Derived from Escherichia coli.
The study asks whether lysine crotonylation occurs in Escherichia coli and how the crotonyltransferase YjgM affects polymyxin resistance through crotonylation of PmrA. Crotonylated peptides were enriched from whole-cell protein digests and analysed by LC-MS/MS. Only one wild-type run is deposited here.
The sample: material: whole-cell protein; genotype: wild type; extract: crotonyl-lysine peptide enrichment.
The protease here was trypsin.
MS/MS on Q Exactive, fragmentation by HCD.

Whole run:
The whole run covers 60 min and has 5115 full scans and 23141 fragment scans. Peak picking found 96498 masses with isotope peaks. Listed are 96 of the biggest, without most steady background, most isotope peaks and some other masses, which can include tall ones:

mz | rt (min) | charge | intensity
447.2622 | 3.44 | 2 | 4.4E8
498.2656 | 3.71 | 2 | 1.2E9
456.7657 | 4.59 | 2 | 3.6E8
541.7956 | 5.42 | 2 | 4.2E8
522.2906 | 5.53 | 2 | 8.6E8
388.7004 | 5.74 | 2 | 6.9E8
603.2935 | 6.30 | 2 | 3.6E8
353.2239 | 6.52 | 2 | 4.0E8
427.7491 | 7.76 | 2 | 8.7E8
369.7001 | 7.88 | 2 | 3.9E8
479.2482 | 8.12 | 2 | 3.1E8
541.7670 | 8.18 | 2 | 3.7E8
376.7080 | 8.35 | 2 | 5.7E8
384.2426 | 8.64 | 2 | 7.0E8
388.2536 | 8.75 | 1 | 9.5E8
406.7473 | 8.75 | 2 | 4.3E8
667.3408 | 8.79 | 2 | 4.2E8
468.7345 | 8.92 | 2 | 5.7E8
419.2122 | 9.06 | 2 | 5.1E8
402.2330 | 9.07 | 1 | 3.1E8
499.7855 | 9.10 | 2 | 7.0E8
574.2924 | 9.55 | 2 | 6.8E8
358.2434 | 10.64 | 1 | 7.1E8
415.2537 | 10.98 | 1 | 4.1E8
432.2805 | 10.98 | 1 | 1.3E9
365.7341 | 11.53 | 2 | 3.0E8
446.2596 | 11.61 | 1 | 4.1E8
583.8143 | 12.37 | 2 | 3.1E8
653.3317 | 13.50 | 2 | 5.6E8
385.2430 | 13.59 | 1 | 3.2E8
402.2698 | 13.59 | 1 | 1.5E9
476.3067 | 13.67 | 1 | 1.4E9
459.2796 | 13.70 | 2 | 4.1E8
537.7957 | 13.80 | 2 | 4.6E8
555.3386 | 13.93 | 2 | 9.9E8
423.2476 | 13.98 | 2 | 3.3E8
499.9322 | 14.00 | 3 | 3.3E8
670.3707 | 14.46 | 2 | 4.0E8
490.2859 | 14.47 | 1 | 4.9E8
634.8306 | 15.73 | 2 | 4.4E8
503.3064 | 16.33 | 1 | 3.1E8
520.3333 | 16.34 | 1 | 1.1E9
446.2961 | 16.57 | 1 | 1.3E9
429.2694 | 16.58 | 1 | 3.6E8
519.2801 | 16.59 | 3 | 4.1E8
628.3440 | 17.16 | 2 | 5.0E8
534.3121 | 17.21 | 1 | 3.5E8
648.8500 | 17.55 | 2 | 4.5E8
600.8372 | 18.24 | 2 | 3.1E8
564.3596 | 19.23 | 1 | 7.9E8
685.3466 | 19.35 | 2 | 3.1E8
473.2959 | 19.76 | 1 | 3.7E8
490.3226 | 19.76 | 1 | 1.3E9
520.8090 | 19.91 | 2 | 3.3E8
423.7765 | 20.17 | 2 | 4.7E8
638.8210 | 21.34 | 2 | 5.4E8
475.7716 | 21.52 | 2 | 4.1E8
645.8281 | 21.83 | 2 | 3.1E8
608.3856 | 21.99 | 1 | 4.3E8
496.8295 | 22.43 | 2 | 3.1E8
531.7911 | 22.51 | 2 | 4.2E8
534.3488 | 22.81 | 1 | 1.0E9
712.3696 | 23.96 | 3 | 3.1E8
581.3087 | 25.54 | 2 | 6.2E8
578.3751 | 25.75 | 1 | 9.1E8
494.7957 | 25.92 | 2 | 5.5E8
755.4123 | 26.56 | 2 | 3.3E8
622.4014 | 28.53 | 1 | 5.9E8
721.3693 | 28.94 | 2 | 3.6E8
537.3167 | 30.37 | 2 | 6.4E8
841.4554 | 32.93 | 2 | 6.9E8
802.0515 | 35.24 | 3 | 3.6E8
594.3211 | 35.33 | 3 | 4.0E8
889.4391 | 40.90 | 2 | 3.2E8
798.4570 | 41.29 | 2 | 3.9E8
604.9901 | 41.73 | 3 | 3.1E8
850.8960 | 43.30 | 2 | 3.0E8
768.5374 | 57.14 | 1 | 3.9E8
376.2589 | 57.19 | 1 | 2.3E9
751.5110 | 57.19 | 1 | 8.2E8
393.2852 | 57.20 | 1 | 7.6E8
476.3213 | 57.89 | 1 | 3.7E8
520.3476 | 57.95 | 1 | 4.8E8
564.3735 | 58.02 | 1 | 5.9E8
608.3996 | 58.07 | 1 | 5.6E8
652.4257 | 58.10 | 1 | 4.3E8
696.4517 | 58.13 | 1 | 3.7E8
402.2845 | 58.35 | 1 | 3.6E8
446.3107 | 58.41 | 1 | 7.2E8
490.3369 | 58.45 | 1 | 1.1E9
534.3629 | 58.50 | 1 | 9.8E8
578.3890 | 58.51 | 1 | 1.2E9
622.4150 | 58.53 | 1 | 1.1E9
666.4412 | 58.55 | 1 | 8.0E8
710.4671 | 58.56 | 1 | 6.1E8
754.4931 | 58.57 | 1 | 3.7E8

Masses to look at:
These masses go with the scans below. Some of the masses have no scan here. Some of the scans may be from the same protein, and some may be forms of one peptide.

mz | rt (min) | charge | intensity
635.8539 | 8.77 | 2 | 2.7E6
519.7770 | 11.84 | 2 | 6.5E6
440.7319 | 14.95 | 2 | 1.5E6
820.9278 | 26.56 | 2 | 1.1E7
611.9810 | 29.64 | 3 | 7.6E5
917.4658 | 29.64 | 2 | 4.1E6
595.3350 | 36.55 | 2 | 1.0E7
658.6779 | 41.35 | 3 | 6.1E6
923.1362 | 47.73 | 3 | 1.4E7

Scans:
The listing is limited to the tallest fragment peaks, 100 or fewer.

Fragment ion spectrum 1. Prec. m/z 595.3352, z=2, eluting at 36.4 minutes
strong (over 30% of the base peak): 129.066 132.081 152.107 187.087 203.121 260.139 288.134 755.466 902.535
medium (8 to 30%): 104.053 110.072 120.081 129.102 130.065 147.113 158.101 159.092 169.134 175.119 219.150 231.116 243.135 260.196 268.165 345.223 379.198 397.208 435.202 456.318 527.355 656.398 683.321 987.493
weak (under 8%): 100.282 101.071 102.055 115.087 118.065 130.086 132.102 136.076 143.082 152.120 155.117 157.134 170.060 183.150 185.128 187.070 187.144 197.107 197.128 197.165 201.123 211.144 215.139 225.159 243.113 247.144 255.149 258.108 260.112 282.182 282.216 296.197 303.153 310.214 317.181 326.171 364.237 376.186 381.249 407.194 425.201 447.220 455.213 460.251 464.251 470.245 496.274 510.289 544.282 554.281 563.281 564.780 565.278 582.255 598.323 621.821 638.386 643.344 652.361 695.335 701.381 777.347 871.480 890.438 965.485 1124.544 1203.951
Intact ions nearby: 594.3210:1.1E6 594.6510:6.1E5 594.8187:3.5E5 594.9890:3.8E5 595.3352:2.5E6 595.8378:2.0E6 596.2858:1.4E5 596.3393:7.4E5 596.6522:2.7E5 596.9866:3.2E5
Ranked matches:
  TWFVEAK[Crotonyl]LK (confidence 99%)
From: Nucleotide-binding protein YajQ (yajQ, P0A8E9)
Labelled peaks:
260.139	a2
288.134	b2
902.535	y7
755.466	y6
120.081	imm F
656.398	y5
527.355	y4
159.092	imm W
397.208	int(EAK[Crotonyl])
456.318	y3
147.113	y1
379.198	int(EAK[Crotonyl]-18)
129.102	y1-18
260.196	y2
435.202	b3
447.220	int(FVEA)
130.086	y1-17
102.055	imm E
376.186	int(FVE)
638.386	y5-18
496.274	int(VEAK[Crotonyl])
381.249	int(AK[Crotonyl]L)
510.289	int(EAK[Crotonyl]L)
Probably mixed in: MVVTLIHPIAMDDGLR/3 at m/z 594.32, with y1 175.119, b2 231.116, y3 345.223, y4 460.251, y8 890.438, y9 987.493, y10 1124.544

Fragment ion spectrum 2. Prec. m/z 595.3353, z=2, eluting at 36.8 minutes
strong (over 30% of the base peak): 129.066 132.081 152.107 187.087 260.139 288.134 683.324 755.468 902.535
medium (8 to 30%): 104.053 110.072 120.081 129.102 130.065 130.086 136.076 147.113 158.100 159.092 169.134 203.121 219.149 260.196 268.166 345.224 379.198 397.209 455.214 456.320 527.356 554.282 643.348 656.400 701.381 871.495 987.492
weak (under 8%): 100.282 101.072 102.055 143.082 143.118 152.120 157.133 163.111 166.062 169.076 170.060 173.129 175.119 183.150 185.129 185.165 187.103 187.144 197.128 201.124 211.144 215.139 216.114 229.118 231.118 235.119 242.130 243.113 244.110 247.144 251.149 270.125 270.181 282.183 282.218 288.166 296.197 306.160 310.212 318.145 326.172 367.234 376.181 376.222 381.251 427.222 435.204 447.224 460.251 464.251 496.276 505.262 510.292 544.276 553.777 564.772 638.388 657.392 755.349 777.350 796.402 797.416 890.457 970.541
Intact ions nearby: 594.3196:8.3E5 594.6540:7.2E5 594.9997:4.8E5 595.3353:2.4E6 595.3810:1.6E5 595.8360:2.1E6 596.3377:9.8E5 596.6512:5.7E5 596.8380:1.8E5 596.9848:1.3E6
The same precursor as scan 1 and at about the same time. Shared peaks include scan 1's b3, y1, y2, y3, y4, y5, y6 and y7.
Ranked matches:
  TWFVEAK[Crotonyl]LK (confidence 99%)
From: Nucleotide-binding protein YajQ (yajQ, P0A8E9)
Labelled peaks:
260.139	a2
288.134	b2
902.535	y7
755.468	y6
120.081	imm F
656.400	y5
527.356	y4
147.113	y1
397.209	int(EAK[Crotonyl])
129.102	y1-18
159.092	imm W
456.320	y3
379.198	int(EAK[Crotonyl]-18)
260.196	y2
130.086	y1-17
496.276	int(VEAK[Crotonyl])
638.388	y5-18
447.224	int(FVEA)
102.055	imm E
435.204	b3
381.251	int(AK[Crotonyl]L)
510.292	int(EAK[Crotonyl]L)
270.125	b2-18

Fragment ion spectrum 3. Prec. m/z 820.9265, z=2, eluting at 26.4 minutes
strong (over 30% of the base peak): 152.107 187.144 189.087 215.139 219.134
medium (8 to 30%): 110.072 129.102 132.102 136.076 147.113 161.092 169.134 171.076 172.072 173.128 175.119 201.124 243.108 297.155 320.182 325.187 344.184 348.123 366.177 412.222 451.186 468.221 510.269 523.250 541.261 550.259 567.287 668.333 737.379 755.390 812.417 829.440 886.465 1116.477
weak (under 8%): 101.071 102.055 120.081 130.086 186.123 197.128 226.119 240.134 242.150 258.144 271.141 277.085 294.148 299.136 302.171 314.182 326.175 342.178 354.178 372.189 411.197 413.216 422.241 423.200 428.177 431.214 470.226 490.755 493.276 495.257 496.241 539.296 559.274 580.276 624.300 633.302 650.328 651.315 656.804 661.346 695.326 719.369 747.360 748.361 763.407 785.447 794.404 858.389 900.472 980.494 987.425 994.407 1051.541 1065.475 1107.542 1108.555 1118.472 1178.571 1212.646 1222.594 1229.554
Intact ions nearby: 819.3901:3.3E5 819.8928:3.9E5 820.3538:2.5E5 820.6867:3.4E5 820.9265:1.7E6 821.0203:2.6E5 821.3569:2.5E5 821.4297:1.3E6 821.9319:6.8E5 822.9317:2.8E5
Ranked matches:
  TIESGAK[Crotonyl]GPAAGNVTSL (confidence 90%)
From: Cold shock protein CspA (cspA, P0A9Y1)
Labelled peaks:
187.144	a2
219.134	y2
215.139	b2
541.261	b6-18
320.182	y3
201.124	y2-18
737.379	b7-18
132.102	y1
297.155	int(GPAA)
886.465	y10
510.269	int(PAAGNV)
325.187	int(GAK[Crotonyl])
412.222	int(SGAK[Crotonyl])
755.390	b7
829.440	y9
243.108	int(AGN)
344.184	b3
812.417	b8
372.189	int(GNVT)
559.274	b6
197.128	b2-18
411.197	int(PAAGN)
226.119	int(GPA)
470.226	b5-18
980.494	b10
794.404	b8-18
1108.555	b12
342.178	int(AGNV)
271.141	int(GNV)
102.055	imm E
326.175	b3-18
422.241	int(AK[Crotonyl]GP)
661.346	y7
431.214	b4
490.755	b10(2+)
302.171	y3-18
240.134	int(PAA)
1051.541	b11
1222.594	b13

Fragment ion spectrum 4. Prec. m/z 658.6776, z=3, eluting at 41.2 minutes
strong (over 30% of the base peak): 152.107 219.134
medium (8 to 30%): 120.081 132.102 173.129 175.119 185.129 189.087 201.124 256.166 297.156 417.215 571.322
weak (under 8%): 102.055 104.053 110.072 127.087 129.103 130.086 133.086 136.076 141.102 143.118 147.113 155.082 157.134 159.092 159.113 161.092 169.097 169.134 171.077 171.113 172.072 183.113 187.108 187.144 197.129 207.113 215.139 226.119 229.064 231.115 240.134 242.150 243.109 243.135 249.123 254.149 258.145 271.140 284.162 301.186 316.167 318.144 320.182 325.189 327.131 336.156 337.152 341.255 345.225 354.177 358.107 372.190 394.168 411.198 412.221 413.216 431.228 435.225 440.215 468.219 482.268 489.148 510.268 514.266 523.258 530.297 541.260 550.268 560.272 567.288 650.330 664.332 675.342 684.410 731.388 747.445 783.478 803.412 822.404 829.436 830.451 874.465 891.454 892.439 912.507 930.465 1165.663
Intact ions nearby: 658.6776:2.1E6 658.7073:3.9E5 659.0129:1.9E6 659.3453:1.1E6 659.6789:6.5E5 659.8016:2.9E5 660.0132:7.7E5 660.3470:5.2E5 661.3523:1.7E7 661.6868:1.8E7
Compared with scan 3, this peptide measures about 333.17 Da heavier. Shared peaks include that scan's y1, y2, y3 and y9. Shifted by that mass: that scan's b6 to 892.439 (b9 here).
Ranked matches:
  VSFTIESGAK[Crotonyl]GPAAGNVTSL (confidence 90%)
From: Cold shock protein CspA (cspA, P0A9Y1)
Labelled peaks:
219.134	y2
120.081	imm F
132.102	y1
201.124	y2-18
297.156	int(GPAA)
417.215	b4-18
226.119	int(GPA)
187.108	b2
435.225	b4
510.268	int(PAAGNV)
318.144	int(SFT-18)
316.167	b3-18
412.221	int(SGAK[Crotonyl])
411.198	int(PAAGN)
530.297	b5-18
159.113	a2
320.182	y3
169.097	b2-18
240.134	int(PAA)
336.156	int(SFT)
243.109	int(AGN)
372.190	int(GNVT)
325.189	int(GAK[Crotonyl])
892.439	b9
829.436	y9
102.055	imm E
271.140	int(GNV)

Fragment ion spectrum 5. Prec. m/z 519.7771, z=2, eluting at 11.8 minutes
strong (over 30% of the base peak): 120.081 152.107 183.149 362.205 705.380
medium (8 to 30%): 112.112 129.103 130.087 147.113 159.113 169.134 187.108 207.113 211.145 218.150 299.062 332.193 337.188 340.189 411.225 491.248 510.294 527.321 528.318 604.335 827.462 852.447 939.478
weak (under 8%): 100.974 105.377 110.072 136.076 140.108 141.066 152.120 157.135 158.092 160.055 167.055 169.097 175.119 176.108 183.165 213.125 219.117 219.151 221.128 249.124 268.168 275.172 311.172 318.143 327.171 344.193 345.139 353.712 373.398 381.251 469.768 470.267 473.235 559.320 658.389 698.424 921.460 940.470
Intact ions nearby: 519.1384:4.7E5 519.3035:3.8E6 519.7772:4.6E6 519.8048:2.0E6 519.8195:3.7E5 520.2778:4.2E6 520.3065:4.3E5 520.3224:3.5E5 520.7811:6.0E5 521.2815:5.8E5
Ranked matches:
  VSFTIESGAK (confidence 99%)
From: Cold shock protein CspA (cspA, P0A9Y1)
Labelled peaks:
120.081	imm F
362.205	y4
705.380	y7
852.447	y8
159.113	a2
129.103	y1-18
604.335	y6
939.478	y9
147.113	y1
187.108	b2
491.248	y5
218.150	y2
130.087	y1-17
221.128	int(FT-28)
249.124	int(FT)
345.139	int(ESGA)
473.235	y5-18
275.172	y3
219.151	y2+i
344.193	y4-18
169.097	b2-18

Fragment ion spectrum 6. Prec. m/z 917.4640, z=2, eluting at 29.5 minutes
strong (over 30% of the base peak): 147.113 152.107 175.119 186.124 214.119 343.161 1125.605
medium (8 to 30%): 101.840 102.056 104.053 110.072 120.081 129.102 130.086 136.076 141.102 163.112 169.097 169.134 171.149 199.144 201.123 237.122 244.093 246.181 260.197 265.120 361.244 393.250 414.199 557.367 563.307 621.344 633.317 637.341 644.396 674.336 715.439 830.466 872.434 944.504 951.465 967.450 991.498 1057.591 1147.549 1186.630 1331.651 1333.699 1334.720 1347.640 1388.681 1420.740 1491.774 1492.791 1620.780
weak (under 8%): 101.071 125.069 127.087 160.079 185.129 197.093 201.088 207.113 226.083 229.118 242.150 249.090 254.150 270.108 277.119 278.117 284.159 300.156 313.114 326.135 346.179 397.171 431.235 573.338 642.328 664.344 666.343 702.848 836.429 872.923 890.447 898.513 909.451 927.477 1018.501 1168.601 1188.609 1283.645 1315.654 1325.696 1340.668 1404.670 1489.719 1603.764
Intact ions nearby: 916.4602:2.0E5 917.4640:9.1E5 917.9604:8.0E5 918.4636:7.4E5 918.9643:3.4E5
Ranked matches:
  NVEASFELNDASK[Crotonyl]TIK (confidence 99%)
From: Nucleotide-binding protein YajQ (yajQ, P0A8E9)
Labelled peaks:
186.124	a2
214.119	b2
343.161	b3
147.113	y1
944.504	y8
1057.591	y9
1186.630	y10
120.081	imm F
1420.740	y12
715.439	y6
129.102	y1-18
1333.699	y11
414.199	b4
130.086	y1-17
644.396	y5
361.244	y3
102.056	imm E
830.466	y7
1491.774	y13
557.367	y4
260.197	y2
300.156	int(VEA)
397.171	b4-17
197.093	b2-17
326.135	b3-17
927.477	y8-17

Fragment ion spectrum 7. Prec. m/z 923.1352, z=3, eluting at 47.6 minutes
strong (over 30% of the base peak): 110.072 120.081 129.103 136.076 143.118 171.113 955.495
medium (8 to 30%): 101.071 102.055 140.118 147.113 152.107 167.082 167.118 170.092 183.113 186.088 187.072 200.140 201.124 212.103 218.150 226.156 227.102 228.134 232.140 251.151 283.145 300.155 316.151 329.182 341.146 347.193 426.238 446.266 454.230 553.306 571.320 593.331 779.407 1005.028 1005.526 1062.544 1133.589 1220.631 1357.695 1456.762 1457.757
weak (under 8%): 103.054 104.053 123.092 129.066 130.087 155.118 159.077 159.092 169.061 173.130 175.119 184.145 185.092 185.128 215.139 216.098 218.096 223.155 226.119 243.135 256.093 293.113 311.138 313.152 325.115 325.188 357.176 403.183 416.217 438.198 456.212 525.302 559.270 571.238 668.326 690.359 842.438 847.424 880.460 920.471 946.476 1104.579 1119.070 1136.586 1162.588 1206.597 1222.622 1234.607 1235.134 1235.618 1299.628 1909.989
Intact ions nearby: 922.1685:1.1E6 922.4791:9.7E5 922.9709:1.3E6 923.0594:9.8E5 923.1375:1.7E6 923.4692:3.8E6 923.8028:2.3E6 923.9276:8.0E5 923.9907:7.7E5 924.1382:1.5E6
Ranked matches:
  GIEGSSLDVPENIVHSGK[Crotonyl]TWFVEAK (confidence 99%)
From: Nucleotide-binding protein YajQ (yajQ, P0A8E9)
Labelled peaks:
143.118	a2
129.103	y1-18
120.081	imm F
171.113	b2
955.495	y16(2+)
110.072	imm H
1357.695	y11
341.146	int(PEN)
218.150	y2
102.055	imm E
228.134	int(NI)
200.140	y2-18
454.230	int(PENI)
1005.526	y17(2+)+i
347.193	y3
1220.631	y10
329.182	y3-18
316.151	int(SLD)
593.331	y5
446.266	y4
147.113	y1
1005.028	y17(2+)
779.407	y6
1457.757	y12+i
1062.544	y18(2+)
1456.762	y12
1133.589	y9
300.155	b3
201.124	y2-17
227.102	int(PE)
187.072	int(EG)
215.139	int(IE-28)
690.359	int(PENIVH)
159.092	imm W
1909.989	y16
169.061	int(EG-18)
880.460	y7
842.438	y14(2+)
243.135	int(IE)
159.077	int(EG-28)
1162.588	y20(2+)
130.087	y1-17
357.176	b4
403.183	int(SSLD)

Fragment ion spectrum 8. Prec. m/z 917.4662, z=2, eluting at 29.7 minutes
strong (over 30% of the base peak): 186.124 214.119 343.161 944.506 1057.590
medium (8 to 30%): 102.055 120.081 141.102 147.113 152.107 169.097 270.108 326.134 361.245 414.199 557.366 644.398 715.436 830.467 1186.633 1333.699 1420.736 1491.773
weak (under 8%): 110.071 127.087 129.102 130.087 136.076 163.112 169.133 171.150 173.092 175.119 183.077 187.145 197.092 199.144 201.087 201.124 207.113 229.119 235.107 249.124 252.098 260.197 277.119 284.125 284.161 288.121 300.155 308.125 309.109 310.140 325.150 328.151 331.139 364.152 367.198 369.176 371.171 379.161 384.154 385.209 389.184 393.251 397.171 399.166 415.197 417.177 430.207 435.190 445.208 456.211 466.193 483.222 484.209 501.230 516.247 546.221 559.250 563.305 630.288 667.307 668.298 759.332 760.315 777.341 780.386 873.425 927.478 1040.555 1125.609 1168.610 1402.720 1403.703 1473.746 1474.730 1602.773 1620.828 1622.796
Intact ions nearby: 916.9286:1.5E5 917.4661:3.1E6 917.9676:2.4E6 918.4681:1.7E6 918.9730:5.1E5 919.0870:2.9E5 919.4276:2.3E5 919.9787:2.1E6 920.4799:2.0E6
The same precursor as scan 6 and at about the same time. Shared peaks include that scan's y6, y7, y8, y9, y10, y11, y12 and y13.
Ranked matches:
  NVEASFELNDASK[Crotonyl]TIK (confidence 99%)
From: Nucleotide-binding protein YajQ (yajQ, P0A8E9)
Labelled peaks:
186.124	a2
214.119	b2
343.161	b3
944.506	y8
1057.590	y9
1186.633	y10
1420.736	y12
1333.699	y11
715.436	y6
644.398	y5
1491.773	y13
414.199	b4
361.245	y3
557.366	y4
830.467	y7
120.081	imm F
147.113	y1
326.134	b3-17
270.108	int(EAS-18)
102.055	imm E
483.222	b5-18
197.092	b2-17
277.119	int(FE)
501.230	b5
397.171	b4-17
130.087	y1-17
260.197	y2
235.107	int(SF)
630.288	b6-18
207.113	int(SF-28)
129.102	y1-18
364.152	int(SFE)
201.087	int(EA)
229.119	int(VE)
1402.720	y12-18
300.155	int(VEA)
288.121	int(EAS)
325.150	b3-18
777.341	b7
183.077	int(EA-18)
484.209	b5-17
927.478	y8-17
760.315	b7-17
759.332	b7-18
1403.703	y12-17
367.198	int(SK[Crotonyl]T-18)
284.161	int(SK[Crotonyl])
201.124	int(VE-28)
1040.555	y9-17
173.092	int(EA-28)
385.209	int(SK[Crotonyl]T)
435.190	int(EASF)
249.124	int(FE-28)

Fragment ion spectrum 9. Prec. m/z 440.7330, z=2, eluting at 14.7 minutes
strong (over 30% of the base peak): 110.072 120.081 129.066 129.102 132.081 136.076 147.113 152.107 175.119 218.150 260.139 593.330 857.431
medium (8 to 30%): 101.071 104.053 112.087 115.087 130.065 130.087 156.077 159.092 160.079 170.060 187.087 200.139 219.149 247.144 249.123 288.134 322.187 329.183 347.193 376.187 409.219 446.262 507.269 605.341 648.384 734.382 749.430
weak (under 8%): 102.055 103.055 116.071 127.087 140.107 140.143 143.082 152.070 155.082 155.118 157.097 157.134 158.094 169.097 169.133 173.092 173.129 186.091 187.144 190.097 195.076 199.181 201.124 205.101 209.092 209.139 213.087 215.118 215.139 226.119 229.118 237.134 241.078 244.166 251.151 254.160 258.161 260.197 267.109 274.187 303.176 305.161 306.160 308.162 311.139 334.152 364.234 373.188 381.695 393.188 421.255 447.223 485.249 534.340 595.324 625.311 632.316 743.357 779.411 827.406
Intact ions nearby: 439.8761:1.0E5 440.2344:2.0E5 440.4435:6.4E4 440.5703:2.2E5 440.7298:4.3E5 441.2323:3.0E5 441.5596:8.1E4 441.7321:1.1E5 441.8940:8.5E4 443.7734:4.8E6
Against scan 1, this peptide measures about 309.20 Da lighter. The peaks in common include that scan's b2 and y1. Moved by the same mass: scan 1's y4 to 218.150 (y2 here), y5 to 347.193 (y3 here), y6 to 446.262 (y4 here), y7 to 593.330 (y5 here).
Ranked matches:
  TWFVEAK (confidence 99%)
From: Nucleotide-binding protein YajQ (yajQ, P0A8E9)
Labelled peaks:
120.081	imm F
260.139	a2
593.330	y5
129.102	y1-18
218.150	y2
147.113	y1
329.183	y3-18
288.134	b2
347.193	y3
130.087	y1-17
159.092	imm W
376.187	int(FVE)
446.262	y4
200.139	y2-18
201.124	y2-17
102.055	imm E
447.223	int(FVEA)
779.411	y6
381.695	y6-17(2+)

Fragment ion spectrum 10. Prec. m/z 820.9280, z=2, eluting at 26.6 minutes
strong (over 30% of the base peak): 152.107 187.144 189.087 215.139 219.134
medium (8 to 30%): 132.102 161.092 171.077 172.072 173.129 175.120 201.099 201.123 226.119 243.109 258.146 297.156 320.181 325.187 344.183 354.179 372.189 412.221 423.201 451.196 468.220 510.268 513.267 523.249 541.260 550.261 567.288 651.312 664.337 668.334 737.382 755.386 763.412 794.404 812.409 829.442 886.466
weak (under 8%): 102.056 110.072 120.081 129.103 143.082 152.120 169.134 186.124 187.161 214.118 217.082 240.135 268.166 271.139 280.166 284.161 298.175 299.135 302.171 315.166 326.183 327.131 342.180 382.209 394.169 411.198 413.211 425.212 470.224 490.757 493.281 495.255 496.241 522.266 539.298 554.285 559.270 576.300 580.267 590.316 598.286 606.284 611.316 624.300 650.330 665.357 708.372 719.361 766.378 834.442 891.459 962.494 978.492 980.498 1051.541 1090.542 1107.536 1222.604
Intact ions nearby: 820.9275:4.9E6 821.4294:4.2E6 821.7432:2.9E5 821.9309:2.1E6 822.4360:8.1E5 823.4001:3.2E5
The same precursor as scan 3 and at about the same time. The peaks in common include that scan's b10(2+), b11, b13, y1, y2, y3, y9 and y10.
Ranked matches:
  TIESGAK[Crotonyl]GPAAGNVTSL (confidence 90%)
From: Cold shock protein CspA (cspA, P0A9Y1)
Labelled peaks:
187.144	a2
219.134	y2
215.139	b2
320.181	y3
541.260	b6-18
737.382	b7-18
132.102	y1
412.221	int(SGAK[Crotonyl])
201.123	y2-18
886.466	y10
297.156	int(GPAA)
510.268	int(PAAGNV)
344.183	b3
812.409	b8
829.442	y9
325.187	int(GAK[Crotonyl])
794.404	b8-18
755.386	b7
372.189	int(GNVT)
243.109	int(AGN)
226.119	int(GPA)
980.498	b10
470.224	b5-18
559.270	b6
490.757	b10(2+)
342.180	int(AGNV)
271.139	int(GNV)
1222.604	b13
962.494	b10-18
891.459	b9-18
240.135	int(PAA)
1090.542	b12-18
315.166	int(NVT)
102.056	imm E
382.209	int(GAK[Crotonyl]G)
590.316	y6
411.198	int(PAAGN)
302.171	y3-18
1051.541	b11

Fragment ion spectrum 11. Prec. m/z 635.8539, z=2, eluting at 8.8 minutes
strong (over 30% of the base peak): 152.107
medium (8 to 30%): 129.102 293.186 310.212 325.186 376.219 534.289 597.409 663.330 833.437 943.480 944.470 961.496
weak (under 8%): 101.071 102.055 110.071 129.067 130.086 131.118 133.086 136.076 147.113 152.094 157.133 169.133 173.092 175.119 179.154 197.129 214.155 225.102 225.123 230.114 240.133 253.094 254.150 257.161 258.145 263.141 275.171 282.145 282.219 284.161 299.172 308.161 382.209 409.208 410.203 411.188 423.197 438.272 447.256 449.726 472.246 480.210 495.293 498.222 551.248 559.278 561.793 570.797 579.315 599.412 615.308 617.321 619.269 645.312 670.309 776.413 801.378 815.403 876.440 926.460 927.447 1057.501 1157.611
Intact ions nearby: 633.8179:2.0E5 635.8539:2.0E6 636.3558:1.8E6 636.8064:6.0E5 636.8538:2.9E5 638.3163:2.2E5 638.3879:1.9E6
Ranked matches:
  LK[Crotonyl]QGIESATQK (confidence 99%)
From: Nucleotide-binding protein YajQ (yajQ, P0A8E9)
Labelled peaks:
310.212	b2
833.437	y8
944.470	y9-17
961.496	y9
663.330	y6
534.289	y5
376.219	y3
943.480	y9-18
293.186	b2-17
325.186	int(K[Crotonyl]Q)
129.102	y1-18
147.113	y1
275.171	y2
579.315	y10(2+)
101.071	imm Q
472.246	y9-18(2+)
447.256	y4
130.086	y1-17
258.145	y2-17
438.272	b3
230.114	int(TQ)
776.413	y7
257.161	y2-18
1157.611	y10
282.219	a2
382.209	int(K[Crotonyl]QG)
173.092	int(AT)
102.055	imm E
495.293	b4
570.797	y10-17(2+)
299.172	int(QGI)

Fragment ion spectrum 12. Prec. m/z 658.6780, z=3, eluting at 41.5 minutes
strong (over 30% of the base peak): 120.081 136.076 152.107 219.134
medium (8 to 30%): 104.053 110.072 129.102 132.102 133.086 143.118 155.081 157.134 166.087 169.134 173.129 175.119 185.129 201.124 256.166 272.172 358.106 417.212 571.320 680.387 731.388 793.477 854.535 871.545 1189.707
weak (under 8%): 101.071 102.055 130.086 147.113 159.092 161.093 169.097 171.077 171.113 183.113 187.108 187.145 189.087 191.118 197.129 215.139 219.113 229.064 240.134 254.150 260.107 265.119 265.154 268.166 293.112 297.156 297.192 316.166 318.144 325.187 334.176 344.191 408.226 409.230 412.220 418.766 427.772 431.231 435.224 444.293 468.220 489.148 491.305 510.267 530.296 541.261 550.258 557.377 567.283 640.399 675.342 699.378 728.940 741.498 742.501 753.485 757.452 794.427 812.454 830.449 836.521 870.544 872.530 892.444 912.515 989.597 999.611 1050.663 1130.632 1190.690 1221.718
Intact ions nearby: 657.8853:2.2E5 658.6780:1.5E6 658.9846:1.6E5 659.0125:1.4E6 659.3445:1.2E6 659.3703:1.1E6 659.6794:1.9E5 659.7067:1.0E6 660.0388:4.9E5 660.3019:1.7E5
Same precursor as scan 4 and at about the same time. Recurring here: that scan's b2, b4, b9, y1 and y2.
Ranked matches:
  VSFTIESGAK[Crotonyl]GPAAGNVTSL (confidence 90%)
From: Cold shock protein CspA (cspA, P0A9Y1)
Labelled peaks:
120.081	imm F
219.134	y2
132.102	y1
417.212	b4-18
201.124	y2-18
316.166	b3-18
435.224	b4
187.108	b2
169.097	b2-18
102.055	imm E
334.176	b3
530.296	b5-18
892.444	b9

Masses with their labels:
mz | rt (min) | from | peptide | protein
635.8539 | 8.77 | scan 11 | LK[Crotonyl]QGIESATQK | yajQ
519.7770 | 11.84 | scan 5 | VSFTIESGAK | cspA
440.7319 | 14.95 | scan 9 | TWFVEAK | yajQ
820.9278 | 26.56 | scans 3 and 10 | TIESGAK[Crotonyl]GPAAGNVTSL | cspA
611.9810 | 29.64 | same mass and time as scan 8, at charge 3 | NVEASFELNDASK[Crotonyl]TIK | yajQ
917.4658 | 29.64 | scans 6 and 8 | NVEASFELNDASK[Crotonyl]TIK | yajQ
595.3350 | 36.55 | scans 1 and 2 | TWFVEAK[Crotonyl]LK | yajQ
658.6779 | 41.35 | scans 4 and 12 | VSFTIESGAK[Crotonyl]GPAAGNVTSL | cspA
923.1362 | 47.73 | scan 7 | GIEGSSLDVPENIVHSGK[Crotonyl]TWFVEAK | yajQ

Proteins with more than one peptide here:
- Scans 1, 2, 6, 7, 8, 9 and 11: 5 peptides of Nucleotide-binding protein YajQ (yajQ, P0A8E9). These scans cover residues 34-49 and 73-108 of its 163 residues.
- Scans 3, 4, 5, 10 and 12: 3 peptides of Cold shock protein CspA (cspA, P0A9Y1). These scans cover residues 51-70 of its 70 residues.